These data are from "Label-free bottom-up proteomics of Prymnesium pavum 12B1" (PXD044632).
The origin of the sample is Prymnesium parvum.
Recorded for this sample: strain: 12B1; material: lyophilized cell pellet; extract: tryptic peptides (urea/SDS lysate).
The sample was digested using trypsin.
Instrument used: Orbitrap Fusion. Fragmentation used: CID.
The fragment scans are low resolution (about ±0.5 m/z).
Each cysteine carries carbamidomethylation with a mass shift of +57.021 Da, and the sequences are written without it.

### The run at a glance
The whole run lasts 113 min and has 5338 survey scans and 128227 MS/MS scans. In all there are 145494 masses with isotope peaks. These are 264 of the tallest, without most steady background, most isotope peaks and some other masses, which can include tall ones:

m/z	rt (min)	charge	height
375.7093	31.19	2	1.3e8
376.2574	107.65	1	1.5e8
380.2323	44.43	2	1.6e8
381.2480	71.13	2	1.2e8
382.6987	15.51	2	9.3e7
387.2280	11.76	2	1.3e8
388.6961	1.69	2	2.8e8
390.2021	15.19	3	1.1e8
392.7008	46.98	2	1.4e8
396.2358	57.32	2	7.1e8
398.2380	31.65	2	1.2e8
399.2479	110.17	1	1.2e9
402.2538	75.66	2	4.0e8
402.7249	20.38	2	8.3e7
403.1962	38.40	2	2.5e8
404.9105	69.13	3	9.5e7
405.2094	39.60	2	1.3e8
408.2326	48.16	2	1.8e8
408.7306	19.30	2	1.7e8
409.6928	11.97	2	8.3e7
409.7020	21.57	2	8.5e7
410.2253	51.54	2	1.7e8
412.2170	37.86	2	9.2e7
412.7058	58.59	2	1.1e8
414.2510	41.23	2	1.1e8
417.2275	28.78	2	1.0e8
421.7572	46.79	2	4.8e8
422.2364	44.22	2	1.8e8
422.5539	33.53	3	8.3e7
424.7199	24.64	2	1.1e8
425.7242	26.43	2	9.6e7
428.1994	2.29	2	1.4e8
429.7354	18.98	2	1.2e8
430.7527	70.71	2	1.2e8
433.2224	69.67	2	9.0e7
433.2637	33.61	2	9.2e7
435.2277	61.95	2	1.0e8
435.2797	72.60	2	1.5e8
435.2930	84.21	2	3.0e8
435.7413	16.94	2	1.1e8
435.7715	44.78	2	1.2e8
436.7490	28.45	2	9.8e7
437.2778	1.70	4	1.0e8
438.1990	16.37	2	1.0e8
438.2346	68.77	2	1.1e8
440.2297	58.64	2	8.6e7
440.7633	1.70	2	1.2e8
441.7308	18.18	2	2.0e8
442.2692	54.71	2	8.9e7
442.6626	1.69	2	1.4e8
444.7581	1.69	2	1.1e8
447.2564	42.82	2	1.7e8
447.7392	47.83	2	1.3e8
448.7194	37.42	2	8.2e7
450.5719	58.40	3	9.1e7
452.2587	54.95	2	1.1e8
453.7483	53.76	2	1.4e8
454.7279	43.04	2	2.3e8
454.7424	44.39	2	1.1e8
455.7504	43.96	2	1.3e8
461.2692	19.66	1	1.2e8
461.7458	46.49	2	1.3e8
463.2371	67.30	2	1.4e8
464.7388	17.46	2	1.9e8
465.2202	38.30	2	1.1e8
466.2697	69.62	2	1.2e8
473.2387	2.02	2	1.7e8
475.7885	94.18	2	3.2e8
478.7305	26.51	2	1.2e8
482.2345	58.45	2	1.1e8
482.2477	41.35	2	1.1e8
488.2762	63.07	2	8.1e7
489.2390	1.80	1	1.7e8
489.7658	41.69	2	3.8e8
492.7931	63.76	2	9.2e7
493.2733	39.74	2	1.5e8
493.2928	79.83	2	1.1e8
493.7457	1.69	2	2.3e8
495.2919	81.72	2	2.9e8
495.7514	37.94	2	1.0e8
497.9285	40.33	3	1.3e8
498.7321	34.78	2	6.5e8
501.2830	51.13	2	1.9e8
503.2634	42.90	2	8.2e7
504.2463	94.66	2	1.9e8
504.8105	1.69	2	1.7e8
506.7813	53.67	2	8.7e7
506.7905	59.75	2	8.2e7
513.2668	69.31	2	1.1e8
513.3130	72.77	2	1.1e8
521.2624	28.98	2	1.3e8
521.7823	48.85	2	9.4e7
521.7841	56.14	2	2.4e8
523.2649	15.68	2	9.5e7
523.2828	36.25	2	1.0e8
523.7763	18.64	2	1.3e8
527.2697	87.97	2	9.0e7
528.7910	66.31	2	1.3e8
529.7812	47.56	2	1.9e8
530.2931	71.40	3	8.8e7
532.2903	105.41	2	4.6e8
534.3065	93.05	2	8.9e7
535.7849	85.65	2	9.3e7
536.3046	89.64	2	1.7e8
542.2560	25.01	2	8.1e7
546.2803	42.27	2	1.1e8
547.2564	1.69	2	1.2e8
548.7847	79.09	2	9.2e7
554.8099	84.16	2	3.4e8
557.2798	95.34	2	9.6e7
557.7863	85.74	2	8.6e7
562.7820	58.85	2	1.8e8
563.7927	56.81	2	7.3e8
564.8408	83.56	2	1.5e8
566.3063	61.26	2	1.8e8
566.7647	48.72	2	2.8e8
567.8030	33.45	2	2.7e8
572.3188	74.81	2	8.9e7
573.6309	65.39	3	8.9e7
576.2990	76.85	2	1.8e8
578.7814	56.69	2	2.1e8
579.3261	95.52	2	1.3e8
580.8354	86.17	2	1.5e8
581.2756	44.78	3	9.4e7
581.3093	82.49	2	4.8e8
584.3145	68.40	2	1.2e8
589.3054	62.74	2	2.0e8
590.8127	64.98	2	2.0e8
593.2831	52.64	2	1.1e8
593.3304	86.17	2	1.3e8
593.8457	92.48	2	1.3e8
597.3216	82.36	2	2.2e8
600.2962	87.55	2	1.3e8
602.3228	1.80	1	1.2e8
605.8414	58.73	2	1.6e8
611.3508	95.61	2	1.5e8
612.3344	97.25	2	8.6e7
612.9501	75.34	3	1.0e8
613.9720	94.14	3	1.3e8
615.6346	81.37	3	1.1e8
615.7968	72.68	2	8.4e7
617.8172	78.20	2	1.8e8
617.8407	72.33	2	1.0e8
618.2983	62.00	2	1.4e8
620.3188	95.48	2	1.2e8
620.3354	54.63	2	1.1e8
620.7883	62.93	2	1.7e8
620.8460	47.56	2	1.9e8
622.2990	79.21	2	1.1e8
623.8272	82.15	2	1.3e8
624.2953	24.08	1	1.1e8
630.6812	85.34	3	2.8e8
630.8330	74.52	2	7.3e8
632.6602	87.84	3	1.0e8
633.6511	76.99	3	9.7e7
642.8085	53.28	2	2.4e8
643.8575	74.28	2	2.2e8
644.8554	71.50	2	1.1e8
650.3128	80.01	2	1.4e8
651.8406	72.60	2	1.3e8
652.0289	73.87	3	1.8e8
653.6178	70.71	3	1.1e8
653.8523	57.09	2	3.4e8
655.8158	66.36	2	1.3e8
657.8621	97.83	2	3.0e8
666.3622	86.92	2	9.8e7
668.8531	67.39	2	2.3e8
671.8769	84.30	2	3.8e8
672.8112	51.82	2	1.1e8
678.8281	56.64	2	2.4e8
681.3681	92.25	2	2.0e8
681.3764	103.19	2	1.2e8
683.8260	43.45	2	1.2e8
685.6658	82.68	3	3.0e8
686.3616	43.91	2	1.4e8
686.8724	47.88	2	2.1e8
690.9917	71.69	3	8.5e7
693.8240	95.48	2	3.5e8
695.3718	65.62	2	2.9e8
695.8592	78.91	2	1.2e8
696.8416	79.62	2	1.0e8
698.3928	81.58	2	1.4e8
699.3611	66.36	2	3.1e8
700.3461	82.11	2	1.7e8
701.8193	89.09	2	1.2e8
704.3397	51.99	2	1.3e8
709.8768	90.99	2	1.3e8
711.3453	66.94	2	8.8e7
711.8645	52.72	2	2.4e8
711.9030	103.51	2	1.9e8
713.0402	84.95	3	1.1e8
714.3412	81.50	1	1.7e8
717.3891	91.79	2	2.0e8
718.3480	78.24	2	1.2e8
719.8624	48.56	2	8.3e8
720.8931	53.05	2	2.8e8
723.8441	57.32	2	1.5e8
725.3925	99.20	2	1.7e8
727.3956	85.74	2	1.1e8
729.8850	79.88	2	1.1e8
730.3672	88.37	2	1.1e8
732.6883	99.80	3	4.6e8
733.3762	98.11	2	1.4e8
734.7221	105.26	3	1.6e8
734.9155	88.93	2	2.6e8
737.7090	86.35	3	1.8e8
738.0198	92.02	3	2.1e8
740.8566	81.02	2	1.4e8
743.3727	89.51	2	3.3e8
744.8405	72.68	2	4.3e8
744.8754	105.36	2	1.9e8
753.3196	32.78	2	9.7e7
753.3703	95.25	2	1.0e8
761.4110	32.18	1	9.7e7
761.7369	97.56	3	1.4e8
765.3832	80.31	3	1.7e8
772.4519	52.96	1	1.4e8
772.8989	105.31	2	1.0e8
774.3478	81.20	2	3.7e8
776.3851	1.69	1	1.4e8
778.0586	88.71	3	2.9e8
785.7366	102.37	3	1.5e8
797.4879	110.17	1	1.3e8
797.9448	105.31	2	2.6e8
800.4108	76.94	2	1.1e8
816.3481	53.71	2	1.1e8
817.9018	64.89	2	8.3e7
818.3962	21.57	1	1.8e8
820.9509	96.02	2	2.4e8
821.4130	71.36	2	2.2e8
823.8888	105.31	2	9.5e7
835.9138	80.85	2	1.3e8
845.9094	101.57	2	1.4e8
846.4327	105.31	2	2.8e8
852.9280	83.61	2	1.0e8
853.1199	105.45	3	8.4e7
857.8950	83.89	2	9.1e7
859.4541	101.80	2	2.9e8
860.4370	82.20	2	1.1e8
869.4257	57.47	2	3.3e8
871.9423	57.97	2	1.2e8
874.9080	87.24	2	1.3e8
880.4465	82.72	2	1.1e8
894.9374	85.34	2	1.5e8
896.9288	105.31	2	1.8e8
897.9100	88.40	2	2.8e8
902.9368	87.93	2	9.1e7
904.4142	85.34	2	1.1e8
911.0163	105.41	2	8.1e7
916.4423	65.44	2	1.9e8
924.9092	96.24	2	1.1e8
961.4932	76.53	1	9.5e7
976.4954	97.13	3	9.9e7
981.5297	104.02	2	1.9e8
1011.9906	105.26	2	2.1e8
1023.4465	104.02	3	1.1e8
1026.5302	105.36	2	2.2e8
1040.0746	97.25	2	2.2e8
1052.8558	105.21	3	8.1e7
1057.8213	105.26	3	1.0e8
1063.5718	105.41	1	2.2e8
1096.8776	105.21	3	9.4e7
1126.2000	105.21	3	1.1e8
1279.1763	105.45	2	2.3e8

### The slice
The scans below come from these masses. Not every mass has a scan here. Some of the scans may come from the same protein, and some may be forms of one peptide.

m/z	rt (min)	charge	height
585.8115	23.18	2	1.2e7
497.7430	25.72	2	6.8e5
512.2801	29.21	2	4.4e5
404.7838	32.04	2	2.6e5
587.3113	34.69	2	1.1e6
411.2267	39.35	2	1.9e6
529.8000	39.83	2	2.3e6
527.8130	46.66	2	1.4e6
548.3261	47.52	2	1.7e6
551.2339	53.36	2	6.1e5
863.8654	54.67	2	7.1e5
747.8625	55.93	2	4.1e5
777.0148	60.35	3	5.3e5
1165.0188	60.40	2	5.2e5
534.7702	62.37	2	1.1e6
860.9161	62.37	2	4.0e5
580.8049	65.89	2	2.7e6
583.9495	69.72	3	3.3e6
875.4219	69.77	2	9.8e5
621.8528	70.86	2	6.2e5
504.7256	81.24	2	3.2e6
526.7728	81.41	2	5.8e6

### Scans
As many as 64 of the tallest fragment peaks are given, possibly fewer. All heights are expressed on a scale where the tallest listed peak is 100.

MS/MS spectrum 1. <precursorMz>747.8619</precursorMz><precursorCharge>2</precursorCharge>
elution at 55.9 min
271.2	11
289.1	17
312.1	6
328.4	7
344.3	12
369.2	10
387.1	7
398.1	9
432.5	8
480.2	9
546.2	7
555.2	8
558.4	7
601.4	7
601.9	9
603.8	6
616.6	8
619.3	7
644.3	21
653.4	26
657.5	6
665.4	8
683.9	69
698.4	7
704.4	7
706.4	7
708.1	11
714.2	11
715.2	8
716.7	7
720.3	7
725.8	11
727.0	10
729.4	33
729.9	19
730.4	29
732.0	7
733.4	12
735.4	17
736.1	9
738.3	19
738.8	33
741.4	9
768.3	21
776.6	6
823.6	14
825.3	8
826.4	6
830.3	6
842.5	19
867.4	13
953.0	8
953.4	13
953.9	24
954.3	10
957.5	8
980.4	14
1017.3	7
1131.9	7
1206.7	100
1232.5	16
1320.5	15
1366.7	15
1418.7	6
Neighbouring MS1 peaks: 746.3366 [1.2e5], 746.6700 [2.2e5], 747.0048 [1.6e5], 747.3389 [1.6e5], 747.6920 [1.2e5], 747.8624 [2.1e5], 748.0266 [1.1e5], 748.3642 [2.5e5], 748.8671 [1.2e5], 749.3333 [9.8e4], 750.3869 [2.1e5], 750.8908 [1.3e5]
Assignment: KCPELVDTYVDR
Est. probability: 99%
Other candidates: none in contention
Assignments: b2-H2O at 271.2; b2 at 289.1; b3-NH3 at 369.2; y9++ at 555.2; y5 at 653.4; y11++ at 683.9; p-H2O++ at 738.8; y6 at 768.3; b7-NH3 at 825.3; b7 at 842.5; y7 at 867.4; y8 at 980.4; y10 at 1206.7; b11 at 1320.5; y11 at 1366.7

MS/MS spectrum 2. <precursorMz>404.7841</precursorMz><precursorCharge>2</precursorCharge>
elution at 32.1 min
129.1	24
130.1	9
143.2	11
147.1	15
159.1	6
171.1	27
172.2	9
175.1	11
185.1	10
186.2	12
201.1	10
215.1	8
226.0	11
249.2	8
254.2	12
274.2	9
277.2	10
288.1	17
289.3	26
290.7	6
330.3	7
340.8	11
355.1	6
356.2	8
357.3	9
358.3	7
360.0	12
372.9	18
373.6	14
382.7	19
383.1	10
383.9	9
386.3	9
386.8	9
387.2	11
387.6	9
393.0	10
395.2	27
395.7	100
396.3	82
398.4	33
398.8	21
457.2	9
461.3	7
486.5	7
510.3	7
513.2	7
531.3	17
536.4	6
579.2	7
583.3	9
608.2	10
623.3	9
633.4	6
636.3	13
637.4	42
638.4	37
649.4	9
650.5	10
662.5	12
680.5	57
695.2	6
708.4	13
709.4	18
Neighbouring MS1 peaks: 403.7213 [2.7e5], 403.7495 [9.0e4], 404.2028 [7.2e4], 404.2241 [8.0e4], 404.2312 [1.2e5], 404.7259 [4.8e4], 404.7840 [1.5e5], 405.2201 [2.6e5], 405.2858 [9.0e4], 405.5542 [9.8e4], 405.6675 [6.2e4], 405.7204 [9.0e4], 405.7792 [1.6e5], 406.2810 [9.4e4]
Assignment: KPPLLLK
Est. probability: 95%
Other candidates: none in contention
Assignments: y1-H2O at 129.1; y1 at 147.1; y6++ at 340.8; p-H2O++ at 395.7; y5 at 583.3; b6 at 662.5; y6 at 680.5

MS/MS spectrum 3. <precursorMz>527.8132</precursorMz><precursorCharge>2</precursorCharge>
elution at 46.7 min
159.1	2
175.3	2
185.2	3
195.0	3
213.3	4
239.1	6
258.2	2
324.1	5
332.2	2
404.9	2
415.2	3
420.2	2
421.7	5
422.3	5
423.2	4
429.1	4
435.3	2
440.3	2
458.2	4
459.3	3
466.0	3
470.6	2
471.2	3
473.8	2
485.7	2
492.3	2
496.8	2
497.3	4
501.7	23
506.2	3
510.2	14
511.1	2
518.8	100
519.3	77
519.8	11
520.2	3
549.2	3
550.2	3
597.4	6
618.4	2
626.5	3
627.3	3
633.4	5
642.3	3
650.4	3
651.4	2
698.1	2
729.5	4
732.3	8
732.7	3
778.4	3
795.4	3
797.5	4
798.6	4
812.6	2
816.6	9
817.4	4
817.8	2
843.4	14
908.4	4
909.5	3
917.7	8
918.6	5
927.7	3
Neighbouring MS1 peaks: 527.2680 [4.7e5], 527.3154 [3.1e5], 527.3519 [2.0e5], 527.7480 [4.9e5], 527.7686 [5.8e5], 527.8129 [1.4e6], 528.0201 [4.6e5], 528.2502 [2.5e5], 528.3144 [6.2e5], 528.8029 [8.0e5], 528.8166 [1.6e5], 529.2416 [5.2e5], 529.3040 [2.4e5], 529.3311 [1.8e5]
Assignment: HTSTLIAALK
Est. probability: 70%
Other candidates: none in contention
Assignments: b2 at 239.1; p-H2O++ at 518.8; y7 at 729.5; b8 at 795.4; y8-H2O at 798.6; y8 at 816.6; y8 isotope at 817.4

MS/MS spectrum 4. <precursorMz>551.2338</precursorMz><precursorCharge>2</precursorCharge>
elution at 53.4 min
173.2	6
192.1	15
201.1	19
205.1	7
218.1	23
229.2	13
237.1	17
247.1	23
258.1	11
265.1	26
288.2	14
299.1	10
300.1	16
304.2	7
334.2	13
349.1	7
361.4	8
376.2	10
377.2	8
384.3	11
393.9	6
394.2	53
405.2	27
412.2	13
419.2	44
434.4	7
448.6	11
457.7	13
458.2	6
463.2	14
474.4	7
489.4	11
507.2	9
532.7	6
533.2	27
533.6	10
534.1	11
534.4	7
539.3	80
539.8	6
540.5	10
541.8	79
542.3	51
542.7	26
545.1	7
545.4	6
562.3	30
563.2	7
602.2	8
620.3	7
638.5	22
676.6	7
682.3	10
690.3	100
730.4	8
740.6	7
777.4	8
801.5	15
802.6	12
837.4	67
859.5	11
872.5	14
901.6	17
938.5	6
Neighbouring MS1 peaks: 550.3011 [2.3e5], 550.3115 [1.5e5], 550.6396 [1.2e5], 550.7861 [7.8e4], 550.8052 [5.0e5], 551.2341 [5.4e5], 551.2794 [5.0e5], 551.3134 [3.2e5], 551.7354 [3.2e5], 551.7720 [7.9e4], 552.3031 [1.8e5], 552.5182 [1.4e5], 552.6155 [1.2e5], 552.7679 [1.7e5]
Assignment: YTFPCEER
Est. probability: 95%
Other candidates: none in contention
Assignments: a2 at 237.1; b2-H2O at 247.1; b2 at 265.1; y2 at 304.2; a3 at 384.3; b3-H2O at 394.2; b3 at 412.2; y6++ at 419.2; p-H2O++ at 541.8; y5 at 690.3; y6 at 837.4; y7 at 938.5

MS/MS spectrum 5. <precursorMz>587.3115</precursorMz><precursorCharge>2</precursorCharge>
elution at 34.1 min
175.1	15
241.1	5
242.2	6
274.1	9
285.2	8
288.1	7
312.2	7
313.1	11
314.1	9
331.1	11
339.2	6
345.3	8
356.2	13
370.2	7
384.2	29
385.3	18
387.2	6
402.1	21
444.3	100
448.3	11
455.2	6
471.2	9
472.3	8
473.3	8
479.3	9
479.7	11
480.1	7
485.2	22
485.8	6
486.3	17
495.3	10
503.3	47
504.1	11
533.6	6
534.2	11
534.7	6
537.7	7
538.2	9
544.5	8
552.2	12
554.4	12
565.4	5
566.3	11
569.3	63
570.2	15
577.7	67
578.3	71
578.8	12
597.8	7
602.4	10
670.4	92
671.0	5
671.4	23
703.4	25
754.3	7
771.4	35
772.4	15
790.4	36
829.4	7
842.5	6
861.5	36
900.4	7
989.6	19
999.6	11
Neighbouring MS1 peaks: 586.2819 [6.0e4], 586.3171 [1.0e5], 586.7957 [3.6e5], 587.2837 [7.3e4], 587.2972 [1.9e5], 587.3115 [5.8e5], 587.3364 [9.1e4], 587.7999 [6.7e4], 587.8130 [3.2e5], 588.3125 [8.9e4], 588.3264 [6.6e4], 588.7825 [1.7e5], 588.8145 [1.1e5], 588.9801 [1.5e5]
Assignment: ALGAASTEQAVR
Est. probability: 99%
Other candidates: none in contention
Assignments: y1 at 175.1; b3 at 242.2; y2 at 274.1; a4 at 285.2; b4 at 313.1; y3 at 345.3; a5 at 356.2; b5 at 384.2; y4-H2O at 455.2; b6 at 471.2; y4 at 473.3; y10++ at 495.3; p-H2O++ at 578.3; y5 at 602.4; y6 at 703.4; y7 at 790.4; b9 at 829.4; y8 at 861.5; b10 at 900.4; y10 at 989.6; b11 at 999.6

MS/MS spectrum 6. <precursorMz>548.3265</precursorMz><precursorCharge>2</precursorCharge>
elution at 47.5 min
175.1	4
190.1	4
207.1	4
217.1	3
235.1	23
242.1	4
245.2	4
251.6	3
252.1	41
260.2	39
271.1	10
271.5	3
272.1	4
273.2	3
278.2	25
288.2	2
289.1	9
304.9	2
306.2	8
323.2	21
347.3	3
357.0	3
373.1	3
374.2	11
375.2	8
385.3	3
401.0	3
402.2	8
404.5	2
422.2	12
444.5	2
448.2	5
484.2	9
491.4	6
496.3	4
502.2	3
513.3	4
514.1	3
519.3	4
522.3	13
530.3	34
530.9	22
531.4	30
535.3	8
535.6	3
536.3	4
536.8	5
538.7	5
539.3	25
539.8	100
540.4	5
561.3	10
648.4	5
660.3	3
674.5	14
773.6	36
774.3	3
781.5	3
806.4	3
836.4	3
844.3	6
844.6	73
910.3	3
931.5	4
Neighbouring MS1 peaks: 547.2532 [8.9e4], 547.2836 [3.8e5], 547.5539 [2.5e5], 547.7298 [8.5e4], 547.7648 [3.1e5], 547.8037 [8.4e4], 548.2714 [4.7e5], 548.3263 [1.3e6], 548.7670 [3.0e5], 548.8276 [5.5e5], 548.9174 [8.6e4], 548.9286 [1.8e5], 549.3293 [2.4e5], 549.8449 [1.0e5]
Assignment: NHAVLLTSLK
Est. probability: 99%
Other candidates: none in contention
Assignments: b2-NH3 at 235.1; y2-H2O at 242.1; b2 at 252.1; y2 at 260.2; b3-NH3 at 306.2; b3 at 323.2; y3 at 347.3; b4 at 422.2; y4 at 448.2; b5 at 535.3; p-H2O++ at 539.3; y5 at 561.3; b6 at 648.4; y6 at 674.5; y7 at 773.6; b8 at 836.4; y8 at 844.6; b9-H2O at 931.5

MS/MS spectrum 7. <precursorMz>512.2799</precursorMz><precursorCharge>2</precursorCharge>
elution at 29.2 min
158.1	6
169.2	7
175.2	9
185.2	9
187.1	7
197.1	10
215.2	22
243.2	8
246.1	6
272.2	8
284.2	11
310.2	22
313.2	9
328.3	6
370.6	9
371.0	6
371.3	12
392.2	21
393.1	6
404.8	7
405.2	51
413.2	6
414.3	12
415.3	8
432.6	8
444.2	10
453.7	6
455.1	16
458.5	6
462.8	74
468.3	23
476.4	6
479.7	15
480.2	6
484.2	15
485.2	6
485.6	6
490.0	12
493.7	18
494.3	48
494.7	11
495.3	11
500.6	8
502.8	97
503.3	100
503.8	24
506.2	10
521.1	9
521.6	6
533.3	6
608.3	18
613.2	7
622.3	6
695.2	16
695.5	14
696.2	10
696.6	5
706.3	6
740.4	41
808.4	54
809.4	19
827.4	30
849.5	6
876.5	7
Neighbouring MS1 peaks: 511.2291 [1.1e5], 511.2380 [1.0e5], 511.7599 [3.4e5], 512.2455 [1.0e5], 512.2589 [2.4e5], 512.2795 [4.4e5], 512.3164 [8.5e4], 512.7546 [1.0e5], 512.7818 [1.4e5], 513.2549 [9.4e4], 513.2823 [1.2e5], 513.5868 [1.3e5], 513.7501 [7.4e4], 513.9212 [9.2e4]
Assignment: VPSPSNAPVR
Est. probability: 98%
Other candidates: none in contention
Assignments: y1-NH3 at 158.1; a2 at 169.2; y1 at 175.2; b2 at 197.1; b3 at 284.2; y7++ at 370.6; y3 at 371.3; y8++ at 414.3; y9++ at 462.8; b5 at 468.3; p-H2O++ at 503.3; y7 at 740.4; y8 at 827.4; b9 at 849.5

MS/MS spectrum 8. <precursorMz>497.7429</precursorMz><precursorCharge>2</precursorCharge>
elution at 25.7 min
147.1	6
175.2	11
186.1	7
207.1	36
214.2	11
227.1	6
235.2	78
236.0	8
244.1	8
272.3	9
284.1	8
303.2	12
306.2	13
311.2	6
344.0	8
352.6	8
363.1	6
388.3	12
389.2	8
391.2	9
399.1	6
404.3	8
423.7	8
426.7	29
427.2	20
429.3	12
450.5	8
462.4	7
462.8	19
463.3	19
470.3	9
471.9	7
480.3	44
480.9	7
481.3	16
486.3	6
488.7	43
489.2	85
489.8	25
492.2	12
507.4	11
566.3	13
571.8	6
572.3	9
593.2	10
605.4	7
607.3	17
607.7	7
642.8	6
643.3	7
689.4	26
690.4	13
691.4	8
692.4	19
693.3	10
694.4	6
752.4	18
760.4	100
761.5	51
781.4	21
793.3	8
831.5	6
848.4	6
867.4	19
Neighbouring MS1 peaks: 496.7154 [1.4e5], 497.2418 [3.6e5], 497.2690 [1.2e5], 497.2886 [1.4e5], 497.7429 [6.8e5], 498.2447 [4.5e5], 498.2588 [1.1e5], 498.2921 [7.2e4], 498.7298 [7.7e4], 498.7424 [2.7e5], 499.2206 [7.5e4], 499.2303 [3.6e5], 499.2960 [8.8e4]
Assignment: YAAGDQIEK
Est. probability: 99%
Other candidates: none in contention
Assignments: y1 at 147.1; a2 at 207.1; b2 at 235.2; b3 at 306.2; b4 at 363.1; p-H2O++ at 489.2; y6 at 689.4; y6 isotope at 690.4; y7 at 760.4; y7 isotope at 761.5; b8 at 848.4

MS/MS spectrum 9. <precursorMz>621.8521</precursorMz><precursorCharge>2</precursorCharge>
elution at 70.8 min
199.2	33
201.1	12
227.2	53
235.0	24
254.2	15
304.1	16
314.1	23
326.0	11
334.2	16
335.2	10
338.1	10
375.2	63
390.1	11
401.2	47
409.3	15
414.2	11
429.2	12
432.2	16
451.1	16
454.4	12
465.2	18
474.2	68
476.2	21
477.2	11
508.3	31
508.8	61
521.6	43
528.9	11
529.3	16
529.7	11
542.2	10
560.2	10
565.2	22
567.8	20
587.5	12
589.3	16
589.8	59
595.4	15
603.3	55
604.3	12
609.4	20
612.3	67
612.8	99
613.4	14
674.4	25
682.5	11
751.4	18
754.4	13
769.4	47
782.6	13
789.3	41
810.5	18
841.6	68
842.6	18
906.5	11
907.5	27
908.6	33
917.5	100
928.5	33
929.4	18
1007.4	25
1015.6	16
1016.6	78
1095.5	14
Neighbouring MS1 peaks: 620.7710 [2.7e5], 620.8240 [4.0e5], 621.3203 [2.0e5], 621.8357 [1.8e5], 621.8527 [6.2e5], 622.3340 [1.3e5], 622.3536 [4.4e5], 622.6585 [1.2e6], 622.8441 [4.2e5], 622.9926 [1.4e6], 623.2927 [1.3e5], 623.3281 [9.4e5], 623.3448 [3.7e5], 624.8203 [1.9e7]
Assignment: LLVQDSIVAER
Est. probability: 99%
Other candidates: none in contention
Assignments: a2 at 199.2; b2 at 227.2; y2 at 304.1; y3 at 375.2; b4 at 454.4; y4 at 474.2; y9++ at 508.8; y5 at 587.5; p-H2O++ at 612.8; y6 at 674.4; b7-H2O at 751.4; b7 at 769.4; y7 at 789.3; y8 at 917.5; y9 at 1016.6

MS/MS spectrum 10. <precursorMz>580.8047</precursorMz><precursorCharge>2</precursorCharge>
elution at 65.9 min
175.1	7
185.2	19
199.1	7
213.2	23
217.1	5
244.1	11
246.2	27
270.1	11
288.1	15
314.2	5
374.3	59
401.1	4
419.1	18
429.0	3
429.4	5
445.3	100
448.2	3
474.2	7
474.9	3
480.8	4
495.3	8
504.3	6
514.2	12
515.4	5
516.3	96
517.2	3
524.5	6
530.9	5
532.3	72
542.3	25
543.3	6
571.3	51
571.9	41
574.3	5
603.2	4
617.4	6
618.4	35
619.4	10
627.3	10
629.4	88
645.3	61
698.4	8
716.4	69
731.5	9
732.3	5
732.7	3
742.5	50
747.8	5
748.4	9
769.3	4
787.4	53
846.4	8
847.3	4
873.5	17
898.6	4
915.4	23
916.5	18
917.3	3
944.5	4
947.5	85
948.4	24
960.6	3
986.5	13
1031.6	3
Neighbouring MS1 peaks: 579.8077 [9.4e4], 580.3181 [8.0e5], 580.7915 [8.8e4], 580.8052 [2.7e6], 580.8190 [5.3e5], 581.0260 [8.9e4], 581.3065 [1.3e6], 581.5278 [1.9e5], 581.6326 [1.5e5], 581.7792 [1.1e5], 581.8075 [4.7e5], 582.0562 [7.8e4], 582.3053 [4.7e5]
Assignment: DTAMLIAAQAR
Est. probability: 99%
Other candidates: none in contention
Assignments: y1 at 175.1; b2-H2O at 199.1; b2 at 217.1; y2 at 246.2; b3-H2O at 270.1; b3 at 288.1; y3 at 374.3; b4-H2O at 401.1; b4 at 419.1; y4 at 445.3; a5 at 504.3; b5-H2O at 514.2; b5-H2O isotope at 515.4; y5 at 516.3; y5 isotope at 517.2; b5 at 532.3; p-H2O++ at 571.3; a6 at 617.4; b6-H2O at 627.3; y6 at 629.4; b6 at 645.3; b7-H2O at 698.4; b7 at 716.4; y7 at 742.5; b8-H2O at 769.3; b8 at 787.4; y8 at 873.5; b9 at 915.4; y9 at 944.5; b10 at 986.5

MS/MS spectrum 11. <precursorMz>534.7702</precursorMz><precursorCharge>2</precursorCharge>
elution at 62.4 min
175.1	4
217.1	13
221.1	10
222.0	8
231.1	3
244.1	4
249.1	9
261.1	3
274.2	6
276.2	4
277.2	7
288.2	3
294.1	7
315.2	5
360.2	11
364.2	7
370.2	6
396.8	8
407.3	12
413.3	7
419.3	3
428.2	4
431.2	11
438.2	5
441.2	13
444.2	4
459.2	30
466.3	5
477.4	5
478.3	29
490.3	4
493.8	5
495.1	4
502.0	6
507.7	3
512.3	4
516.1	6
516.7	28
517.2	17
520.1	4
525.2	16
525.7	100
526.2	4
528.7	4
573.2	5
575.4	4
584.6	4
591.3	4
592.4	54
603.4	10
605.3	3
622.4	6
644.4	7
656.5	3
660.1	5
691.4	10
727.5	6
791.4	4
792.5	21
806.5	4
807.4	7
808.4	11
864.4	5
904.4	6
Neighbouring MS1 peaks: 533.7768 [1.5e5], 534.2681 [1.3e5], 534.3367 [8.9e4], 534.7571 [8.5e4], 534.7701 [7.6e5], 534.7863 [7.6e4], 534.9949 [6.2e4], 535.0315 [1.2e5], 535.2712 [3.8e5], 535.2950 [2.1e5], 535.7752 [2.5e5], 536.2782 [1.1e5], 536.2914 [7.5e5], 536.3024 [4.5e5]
Assignment: EFTVNALM(ox)K
Est. probability: 99%
Other candidates: none in contention
Assignments: a2 at 249.1; y2-H2O at 276.2; y2 at 294.1; b3-H2O at 360.2; y7++ at 396.8; y3 at 407.3; b4-H2O at 459.2; y4 at 478.3; p-H2O++ at 525.7; y5-NH3 at 575.4; b5 at 591.3; y5 at 592.4; b6-H2O at 644.4; y6 at 691.4; y7 at 792.5; b8-H2O at 904.4

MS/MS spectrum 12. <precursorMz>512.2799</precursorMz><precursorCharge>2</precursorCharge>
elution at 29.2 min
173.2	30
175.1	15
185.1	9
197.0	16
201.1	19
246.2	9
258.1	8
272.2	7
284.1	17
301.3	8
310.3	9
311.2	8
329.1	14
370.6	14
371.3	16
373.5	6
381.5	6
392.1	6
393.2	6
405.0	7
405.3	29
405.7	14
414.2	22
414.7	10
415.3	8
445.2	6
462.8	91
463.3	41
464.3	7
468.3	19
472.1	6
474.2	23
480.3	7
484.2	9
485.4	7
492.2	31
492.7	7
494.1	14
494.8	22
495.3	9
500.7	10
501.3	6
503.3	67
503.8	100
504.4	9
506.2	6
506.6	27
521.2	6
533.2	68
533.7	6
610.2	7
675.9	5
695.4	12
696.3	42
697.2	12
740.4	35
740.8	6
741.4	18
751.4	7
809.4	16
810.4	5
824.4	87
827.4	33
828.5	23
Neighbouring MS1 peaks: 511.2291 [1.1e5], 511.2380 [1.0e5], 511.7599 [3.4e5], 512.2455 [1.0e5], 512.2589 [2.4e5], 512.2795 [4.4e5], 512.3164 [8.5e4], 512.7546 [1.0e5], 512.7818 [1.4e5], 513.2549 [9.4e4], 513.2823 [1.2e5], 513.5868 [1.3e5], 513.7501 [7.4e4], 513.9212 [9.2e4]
The same precursor as scan 7 and at about the same time. Recurring here: scan 7's b3, b5, y1, y3, y7, y8, y8++ and y9++.
Assignment: VPSPSNAPVR
Est. probability: 99%
Other candidates: none in contention
Assignments: y1 at 175.1; b2 at 197.0; b3 at 284.1; y3 at 371.3; y8++ at 414.2; y9++ at 462.8; b5 at 468.3; p-H2O++ at 503.8; y7 at 740.4; y8-H2O at 809.4; y8 at 827.4

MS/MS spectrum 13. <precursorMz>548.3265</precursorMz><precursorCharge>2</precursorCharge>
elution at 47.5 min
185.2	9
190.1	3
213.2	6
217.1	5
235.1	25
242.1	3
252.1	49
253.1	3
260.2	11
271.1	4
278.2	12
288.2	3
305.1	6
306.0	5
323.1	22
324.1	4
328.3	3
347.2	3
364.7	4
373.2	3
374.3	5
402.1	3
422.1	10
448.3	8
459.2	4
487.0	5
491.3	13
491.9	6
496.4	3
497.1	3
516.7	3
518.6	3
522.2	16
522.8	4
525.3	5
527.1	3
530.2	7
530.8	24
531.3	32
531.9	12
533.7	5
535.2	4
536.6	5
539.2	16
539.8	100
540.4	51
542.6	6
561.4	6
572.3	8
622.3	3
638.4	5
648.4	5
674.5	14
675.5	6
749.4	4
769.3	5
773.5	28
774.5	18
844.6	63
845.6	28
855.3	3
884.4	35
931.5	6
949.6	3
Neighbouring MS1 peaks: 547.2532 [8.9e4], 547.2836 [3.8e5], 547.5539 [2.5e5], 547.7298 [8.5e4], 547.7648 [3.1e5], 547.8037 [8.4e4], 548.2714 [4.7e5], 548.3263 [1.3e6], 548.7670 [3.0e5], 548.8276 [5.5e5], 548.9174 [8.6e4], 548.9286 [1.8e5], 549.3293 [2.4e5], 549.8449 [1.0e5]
The same precursor as scan 6 and at about the same time. Recurring here: scan 6's b6, y2, y3, y4, y5, y6, y7 and y8.
Assignment: NHAVLLTSLK
Est. probability: 99%
Other candidates: none in contention
Assignments: b2-NH3 at 235.1; b2 at 252.1; y2 at 260.2; b3-H2O at 305.1; b3 at 323.1; y3 at 347.2; b4 at 422.1; y4 at 448.3; y9++ at 491.3; p-H2O++ at 539.2; y5 at 561.4; b6 at 648.4; y6 at 674.5; y6 isotope at 675.5; b7 at 749.4; y7 at 773.5; y7 isotope at 774.5; y8 at 844.6; y8 isotope at 845.6; b9-H2O at 931.5; b9 at 949.6

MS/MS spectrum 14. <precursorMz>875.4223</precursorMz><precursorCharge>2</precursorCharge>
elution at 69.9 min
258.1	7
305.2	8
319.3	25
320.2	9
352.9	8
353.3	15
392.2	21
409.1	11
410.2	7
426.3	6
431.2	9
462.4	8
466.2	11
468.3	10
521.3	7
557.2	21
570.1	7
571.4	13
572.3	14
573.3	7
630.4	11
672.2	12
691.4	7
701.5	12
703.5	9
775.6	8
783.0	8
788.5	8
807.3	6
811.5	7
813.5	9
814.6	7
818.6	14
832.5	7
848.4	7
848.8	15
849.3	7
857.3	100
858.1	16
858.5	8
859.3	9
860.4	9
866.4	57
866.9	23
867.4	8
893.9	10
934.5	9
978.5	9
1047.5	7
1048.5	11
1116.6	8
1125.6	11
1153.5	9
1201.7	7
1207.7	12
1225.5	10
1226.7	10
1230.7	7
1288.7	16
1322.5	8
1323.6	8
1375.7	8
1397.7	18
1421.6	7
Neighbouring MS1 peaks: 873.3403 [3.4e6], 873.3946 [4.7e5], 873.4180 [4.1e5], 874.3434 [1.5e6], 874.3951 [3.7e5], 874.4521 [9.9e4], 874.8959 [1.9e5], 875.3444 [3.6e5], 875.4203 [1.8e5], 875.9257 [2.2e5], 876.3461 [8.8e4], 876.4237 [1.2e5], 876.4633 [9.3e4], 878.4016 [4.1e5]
Assignment: NTIVDCLKDNDSSIR
Est. probability: 99%
Other candidates: none in contention
Assignments: y4 at 462.4; y6 at 691.4; b6 at 703.5; y14++ at 818.6; p-H2O++ at 866.4; y8 at 934.5; y9 at 1047.5; y10 at 1207.7; b11 at 1288.7; y11 at 1322.5; y11 isotope at 1323.6; b12 at 1375.7; y12 at 1421.6

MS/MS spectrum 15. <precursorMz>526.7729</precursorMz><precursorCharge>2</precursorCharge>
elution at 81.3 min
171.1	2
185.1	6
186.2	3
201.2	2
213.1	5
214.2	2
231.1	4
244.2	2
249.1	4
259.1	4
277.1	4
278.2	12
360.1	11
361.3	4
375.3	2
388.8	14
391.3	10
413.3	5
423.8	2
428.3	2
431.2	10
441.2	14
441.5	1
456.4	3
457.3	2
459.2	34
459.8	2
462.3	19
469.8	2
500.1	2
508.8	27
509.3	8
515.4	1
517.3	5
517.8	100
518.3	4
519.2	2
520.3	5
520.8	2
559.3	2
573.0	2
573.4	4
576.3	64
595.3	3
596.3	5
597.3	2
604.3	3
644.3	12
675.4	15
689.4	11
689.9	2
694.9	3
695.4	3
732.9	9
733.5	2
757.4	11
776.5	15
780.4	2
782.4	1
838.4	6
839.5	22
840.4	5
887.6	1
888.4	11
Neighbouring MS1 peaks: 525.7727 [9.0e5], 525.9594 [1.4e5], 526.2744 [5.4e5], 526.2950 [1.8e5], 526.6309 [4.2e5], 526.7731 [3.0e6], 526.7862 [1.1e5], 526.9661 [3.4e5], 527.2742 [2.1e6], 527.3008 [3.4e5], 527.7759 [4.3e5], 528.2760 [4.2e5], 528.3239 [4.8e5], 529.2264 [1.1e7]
Compared with scan 11, the neutral mass is about 15.99 Da lighter. Shifted by that mass: scan 11's y2 to 278.2, y3 to 391.3, y4 to 462.3, y5 to 576.3, y6 to 675.4.
Assignment: EFTVNALMK
Est. probability: 99%
Other candidates: none in contention
Assignments: a2 at 249.1; b2-H2O at 259.1; b2 at 277.1; y2 at 278.2; b3-H2O at 360.1; y7++ at 388.8; y3 at 391.3; b4-H2O at 459.2; y4 at 462.3; p-H2O++ at 517.8; b5-H2O at 573.4; y5 at 576.3; b6-H2O at 644.3; y6 at 675.4; b7-H2O at 757.4; y7 at 776.5; b8-H2O at 888.4

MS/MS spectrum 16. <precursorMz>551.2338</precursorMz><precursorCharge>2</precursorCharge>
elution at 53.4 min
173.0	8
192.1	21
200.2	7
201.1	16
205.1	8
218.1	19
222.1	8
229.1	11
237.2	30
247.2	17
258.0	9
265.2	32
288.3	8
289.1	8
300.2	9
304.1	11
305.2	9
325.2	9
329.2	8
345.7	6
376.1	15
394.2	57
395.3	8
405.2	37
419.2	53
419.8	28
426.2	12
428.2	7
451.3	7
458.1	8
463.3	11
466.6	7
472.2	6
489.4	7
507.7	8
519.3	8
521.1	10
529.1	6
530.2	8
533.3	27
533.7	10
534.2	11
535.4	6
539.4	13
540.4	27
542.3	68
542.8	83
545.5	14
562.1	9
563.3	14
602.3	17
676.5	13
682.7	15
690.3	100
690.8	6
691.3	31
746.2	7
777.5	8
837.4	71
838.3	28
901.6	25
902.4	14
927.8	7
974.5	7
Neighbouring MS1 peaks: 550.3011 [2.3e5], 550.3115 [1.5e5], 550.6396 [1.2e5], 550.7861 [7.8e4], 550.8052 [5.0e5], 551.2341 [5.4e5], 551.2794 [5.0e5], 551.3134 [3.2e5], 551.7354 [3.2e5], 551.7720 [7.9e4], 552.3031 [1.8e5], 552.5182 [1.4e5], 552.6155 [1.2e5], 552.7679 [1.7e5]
The same precursor as scan 4 and at about the same time. Shared peaks include that scan's b2, y2, y5, y6 and y6++.
Assignment: YTFPCEER
Est. probability: 90%
Other candidates: none in contention
Assignments: a2 at 237.2; b2-H2O at 247.2; b2 at 265.2; y2 at 304.1; y5++ at 345.7; b3-H2O at 394.2; b3-H2O isotope at 395.3; y6++ at 419.2; p-H2O++ at 542.3; y5 at 690.3; y6 at 837.4; y6 isotope at 838.3

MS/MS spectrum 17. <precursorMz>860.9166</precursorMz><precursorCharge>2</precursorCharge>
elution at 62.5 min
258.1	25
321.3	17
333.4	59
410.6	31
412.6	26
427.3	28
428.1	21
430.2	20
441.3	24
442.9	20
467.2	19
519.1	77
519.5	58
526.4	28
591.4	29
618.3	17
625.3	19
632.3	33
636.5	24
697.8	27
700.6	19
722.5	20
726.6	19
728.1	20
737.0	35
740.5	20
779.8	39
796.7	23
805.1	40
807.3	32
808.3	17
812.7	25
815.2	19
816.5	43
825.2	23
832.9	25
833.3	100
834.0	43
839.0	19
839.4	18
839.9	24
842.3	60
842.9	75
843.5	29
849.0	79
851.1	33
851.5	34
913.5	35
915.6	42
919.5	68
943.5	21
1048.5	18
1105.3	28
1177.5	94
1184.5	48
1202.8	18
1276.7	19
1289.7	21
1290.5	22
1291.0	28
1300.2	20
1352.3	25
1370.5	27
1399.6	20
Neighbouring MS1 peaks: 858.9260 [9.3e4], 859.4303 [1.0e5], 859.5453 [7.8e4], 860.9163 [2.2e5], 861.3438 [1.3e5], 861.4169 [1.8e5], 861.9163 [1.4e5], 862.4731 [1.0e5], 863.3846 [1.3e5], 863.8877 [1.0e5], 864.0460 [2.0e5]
Assignment: GASASAVEEGETISVASR
Est. probability: 99%
Other candidates: none in contention
Assignments: y3 at 333.4; b6-H2O at 427.3; y5 at 519.1; b7-H2O at 526.4; y6 at 632.3; p-H2O++ at 851.5; y9 at 919.5; y10 at 1048.5; y11 at 1177.5; b13-H2O at 1184.5; y12 at 1276.7; b14 at 1289.7; b15-H2O at 1370.5

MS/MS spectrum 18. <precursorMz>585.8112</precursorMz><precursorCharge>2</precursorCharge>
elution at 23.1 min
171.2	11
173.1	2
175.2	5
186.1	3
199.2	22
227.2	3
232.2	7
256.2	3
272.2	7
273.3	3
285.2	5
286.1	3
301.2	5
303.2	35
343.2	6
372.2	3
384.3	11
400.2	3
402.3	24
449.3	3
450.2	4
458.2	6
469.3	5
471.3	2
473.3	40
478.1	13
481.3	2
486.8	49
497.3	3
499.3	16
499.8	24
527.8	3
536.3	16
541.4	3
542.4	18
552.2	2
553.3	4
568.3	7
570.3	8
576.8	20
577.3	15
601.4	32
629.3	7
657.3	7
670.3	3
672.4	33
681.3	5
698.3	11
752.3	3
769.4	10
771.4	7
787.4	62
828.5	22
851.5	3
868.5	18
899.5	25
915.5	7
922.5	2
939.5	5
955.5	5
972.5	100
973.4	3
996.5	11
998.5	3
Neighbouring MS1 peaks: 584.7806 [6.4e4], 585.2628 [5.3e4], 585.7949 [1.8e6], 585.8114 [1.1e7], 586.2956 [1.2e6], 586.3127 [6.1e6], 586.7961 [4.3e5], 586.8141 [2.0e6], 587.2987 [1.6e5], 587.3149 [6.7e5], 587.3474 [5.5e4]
Assignment: VVGQDAQAVQR
Est. probability: 99%
Other candidates: none in contention
Assignments: a2 at 171.2; y1 at 175.2; b2 at 199.2; b3 at 256.2; y2-H2O at 285.2; y5++ at 301.2; y2 at 303.2; b4 at 384.3; y3 at 402.3; y8++ at 458.2; a5 at 471.3; y4 at 473.3; b5-H2O at 481.3; y9++ at 486.8; b5 at 499.3; y10++ at 536.3; a6 at 542.4; b6-H2O at 552.2; b6-NH3 at 553.3; b6 at 570.3; p-H2O++ at 576.8; y5 at 601.4; y6 at 672.4; b7-NH3 at 681.3; b7 at 698.3; b8-NH3 at 752.3; b8 at 769.4; y7 at 787.4; b9-NH3 at 851.5; b9 at 868.5; y8 at 915.5; y9-NH3 at 955.5; y9 at 972.5; y9 isotope at 973.4; b10 at 996.5

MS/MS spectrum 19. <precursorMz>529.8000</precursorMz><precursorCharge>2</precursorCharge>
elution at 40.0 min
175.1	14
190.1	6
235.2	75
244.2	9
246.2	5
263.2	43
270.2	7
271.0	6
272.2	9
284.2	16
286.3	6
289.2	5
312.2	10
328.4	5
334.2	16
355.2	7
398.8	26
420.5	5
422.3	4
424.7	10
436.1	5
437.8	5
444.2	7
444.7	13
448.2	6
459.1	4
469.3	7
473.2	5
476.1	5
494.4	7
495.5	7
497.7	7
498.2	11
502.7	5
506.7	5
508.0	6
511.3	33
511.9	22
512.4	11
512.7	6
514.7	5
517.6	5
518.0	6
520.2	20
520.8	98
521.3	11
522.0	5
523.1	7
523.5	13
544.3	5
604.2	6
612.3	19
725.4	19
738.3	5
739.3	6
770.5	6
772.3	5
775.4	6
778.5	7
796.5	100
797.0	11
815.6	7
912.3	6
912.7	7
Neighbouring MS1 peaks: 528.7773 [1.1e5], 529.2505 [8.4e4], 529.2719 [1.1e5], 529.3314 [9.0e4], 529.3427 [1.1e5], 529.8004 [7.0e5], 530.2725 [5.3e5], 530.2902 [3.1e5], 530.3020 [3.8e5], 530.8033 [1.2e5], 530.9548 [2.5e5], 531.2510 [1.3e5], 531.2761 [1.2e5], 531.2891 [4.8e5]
Assignment: YVALNTLHK
Est. probability: 99%
Other candidates: none in contention
Assignments: a2 at 235.2; b2 at 263.2; y2 at 284.2; b3 at 334.2; y7++ at 398.8; y4 at 498.2; p-H2O++ at 520.8; b5-NH3 at 544.3; y5 at 612.3; y6 at 725.4; b7 at 775.4; y7-H2O at 778.5; y7 at 796.5

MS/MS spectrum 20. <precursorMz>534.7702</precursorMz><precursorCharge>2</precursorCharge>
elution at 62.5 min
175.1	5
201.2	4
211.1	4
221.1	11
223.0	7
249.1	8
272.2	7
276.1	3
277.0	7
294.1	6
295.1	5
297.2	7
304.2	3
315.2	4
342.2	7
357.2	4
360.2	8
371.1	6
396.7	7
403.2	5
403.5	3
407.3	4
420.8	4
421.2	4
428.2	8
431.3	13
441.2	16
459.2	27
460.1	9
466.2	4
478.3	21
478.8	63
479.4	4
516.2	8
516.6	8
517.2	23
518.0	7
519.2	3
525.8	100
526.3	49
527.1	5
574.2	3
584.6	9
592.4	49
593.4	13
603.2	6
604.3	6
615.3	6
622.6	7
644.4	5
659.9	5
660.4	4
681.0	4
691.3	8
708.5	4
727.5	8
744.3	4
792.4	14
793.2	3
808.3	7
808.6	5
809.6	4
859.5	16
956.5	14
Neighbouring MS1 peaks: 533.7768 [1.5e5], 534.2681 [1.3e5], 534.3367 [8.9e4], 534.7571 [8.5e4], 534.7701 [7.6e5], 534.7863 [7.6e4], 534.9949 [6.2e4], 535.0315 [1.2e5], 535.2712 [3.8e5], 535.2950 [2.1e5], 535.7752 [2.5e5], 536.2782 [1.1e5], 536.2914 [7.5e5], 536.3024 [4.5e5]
The same precursor as scan 11 and at about the same time. Recurring here: scan 11's y2, y3, y4, y5, y6 and y7.
Assignment: EFTVNALM(ox)K
Est. probability: 99%
Other candidates: none in contention
Assignments: a2 at 249.1; y2-H2O at 276.1; y2 at 294.1; b3-H2O at 360.2; y3 at 407.3; b4-H2O at 459.2; b4-H2O isotope at 460.1; y4 at 478.3; p-H2O++ at 525.8; y5 at 592.4; y5 isotope at 593.4; b6-H2O at 644.4; y6 at 691.3; y7 at 792.4; y7 isotope at 793.2

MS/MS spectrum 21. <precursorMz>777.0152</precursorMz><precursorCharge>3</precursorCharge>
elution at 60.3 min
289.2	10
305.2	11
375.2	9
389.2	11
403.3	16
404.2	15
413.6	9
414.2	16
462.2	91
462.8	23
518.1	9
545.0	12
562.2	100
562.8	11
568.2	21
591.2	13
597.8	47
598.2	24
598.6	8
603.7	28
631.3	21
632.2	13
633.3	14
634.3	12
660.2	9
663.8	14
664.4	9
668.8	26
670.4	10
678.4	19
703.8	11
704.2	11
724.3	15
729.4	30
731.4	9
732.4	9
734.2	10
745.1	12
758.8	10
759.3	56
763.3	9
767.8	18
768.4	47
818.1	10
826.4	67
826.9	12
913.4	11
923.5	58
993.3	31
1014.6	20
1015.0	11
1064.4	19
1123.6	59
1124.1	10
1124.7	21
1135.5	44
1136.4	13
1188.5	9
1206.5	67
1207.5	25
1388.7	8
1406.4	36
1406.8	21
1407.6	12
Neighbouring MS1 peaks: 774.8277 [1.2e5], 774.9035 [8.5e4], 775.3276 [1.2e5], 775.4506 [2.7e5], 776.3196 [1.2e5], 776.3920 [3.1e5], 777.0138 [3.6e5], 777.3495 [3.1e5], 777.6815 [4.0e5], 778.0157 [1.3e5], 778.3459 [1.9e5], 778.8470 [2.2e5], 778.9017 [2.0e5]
Assignment: SDVSDSSPAM(ox)AAAP(ox)SPPPSMPAAR
Est. probability: 90%
Other candidates: SDVSDSSPAM(ox)AAAPSPPPSM(ox)PAAR 10%
Assignments (best match): b4 at 389.2; y4 at 414.2; y9++ at 462.2; y11++ at 562.2; b12++ at 568.2; b6 at 591.2; y12++ at 597.8; b13++ at 603.7; y13++ at 633.3; b7-H2O or b14++ at 660.2; y14++ at 668.8; b7 at 678.4; b15++ at 703.8; y7 at 729.4; y8 at 826.4; y19++ at 913.4; y9 at 923.5; b10 at 993.3; y21++ at 1014.6; b11 at 1064.4; y11 at 1123.6; b12 at 1135.5; b12 isotope at 1136.4; b13 at 1206.5; b13 isotope at 1207.5; b15 at 1406.4

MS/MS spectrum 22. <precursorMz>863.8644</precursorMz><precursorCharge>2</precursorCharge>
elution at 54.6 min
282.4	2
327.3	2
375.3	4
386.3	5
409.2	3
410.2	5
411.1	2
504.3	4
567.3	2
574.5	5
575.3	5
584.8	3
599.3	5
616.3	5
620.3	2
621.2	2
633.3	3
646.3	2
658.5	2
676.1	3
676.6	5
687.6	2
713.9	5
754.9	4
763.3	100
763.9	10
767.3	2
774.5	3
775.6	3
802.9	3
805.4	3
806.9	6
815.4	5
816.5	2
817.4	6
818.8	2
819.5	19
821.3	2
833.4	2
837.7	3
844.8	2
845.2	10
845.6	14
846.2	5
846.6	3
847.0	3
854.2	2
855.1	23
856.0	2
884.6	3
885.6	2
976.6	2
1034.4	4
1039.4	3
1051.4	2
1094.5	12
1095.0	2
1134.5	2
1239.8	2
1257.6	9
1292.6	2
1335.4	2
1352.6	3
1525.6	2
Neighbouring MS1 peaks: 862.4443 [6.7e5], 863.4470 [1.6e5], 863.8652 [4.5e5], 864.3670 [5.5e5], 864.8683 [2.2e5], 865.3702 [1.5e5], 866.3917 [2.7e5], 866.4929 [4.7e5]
Assignment: NSPGNYCEETAESIR
Est. probability: 99%
Other candidates: none in contention
Assignments: y3 at 375.3; y4 at 504.3; y5 at 575.3; b6-NH3 at 616.3; b6 at 633.3; y13++ at 763.3; y7 at 805.4; y14++ at 806.9; p-H2O++ at 855.1; b9-NH3 at 1034.4; b9 at 1051.4; y9 at 1094.5; b10-H2O at 1134.5; y10 at 1257.6; b12 at 1352.6

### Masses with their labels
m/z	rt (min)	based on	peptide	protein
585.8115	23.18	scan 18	VVGQDAQAVQR	AP-1 complex subunit gamma (A0AB34K4Y2)
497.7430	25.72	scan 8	YAAGDQIEK	RNA cytidine acetyltransferase (A0AB34JV11)
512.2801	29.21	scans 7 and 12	VPSPSNAPVR	Proteophosphoglycan ppg4 (A0AB34IXA5)
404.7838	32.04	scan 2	KPPLLLK	50S ribosomal protein L25 (A0AB34JK13)
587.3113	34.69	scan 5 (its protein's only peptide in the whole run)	ALGAASTEQAVR	NLE domain-containing protein (A0AB34K8B3) (rests on one peptide)
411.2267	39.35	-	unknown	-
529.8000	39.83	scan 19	YVALNTLHK	AP-1 complex subunit gamma (A0AB34K4Y2)
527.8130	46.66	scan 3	HTSTLIAALK (uncertain)	AP-1 complex subunit gamma (A0AB34K4Y2), if the peptide is right
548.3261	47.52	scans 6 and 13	NHAVLLTSLK	AP-1 complex subunit gamma (A0AB34K4Y2)
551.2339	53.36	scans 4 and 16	YTFPCEER	Guanine deaminase (A0AB34KC02)
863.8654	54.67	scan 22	NSPGNYCEETAESIR	Guanine deaminase (A0AB34KC02)
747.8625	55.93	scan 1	KCPELVDTYVDR	AP-1 complex subunit gamma (A0AB34K4Y2)
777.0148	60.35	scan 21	SDVSDSSPAM(ox)AAAP(ox)SPPPSMPAAR (site uncertain)	AP-1 complex subunit gamma (A0AB34K4Y2)
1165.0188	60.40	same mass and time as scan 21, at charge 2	SDVSDSSPAM(ox)AAAP(ox)SPPPSMPAAR (site uncertain)	AP-1 complex subunit gamma (A0AB34K4Y2)
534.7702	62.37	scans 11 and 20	EFTVNALM(ox)K	AP-1 complex subunit gamma (A0AB34K4Y2)
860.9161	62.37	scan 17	GASASAVEEGETISVASR	Proteophosphoglycan ppg4 (A0AB34IXA5)
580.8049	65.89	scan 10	DTAMLIAAQAR	DNA/RNA-binding protein Alba-like domain-containing protein (A0AB34J9Y3)
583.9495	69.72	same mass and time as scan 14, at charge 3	NTIVDCLKDNDSSIR	AP-1 complex subunit gamma (A0AB34K4Y2)
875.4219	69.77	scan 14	NTIVDCLKDNDSSIR	AP-1 complex subunit gamma (A0AB34K4Y2)
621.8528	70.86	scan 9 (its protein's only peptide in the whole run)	LLVQDSIVAER	rRNA methyltransferase 1, mitochondrial (A0AB34IEJ7) (rests on one peptide)
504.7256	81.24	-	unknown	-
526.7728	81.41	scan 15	EFTVNALMK	AP-1 complex subunit gamma (A0AB34K4Y2)

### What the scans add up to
- Scans 1, 6, 11, 13, 14, 15, 18, 19, 20 and 21: 7 peptides of AP-1 complex subunit gamma (AB1Y20_000295, A0AB34K4Y2). These scans cover residues 165-176, 185-194, 324-343, 346-360, 522-530 and 603-626 of its 823 residues. Scan 3 may belong here too.
- Scans 4, 16 and 22: 2 peptides of Guanine deaminase (AB1Y20_001666, A0AB34KC02). These scans cover residues 113-120 and 181-195 of its 462 residues.
- Scans 7, 12 and 17: 2 peptides of Proteophosphoglycan ppg4 (AB1Y20_007543, A0AB34IXA5). These scans cover residues 112-129 and 197-206 of its 294 residues.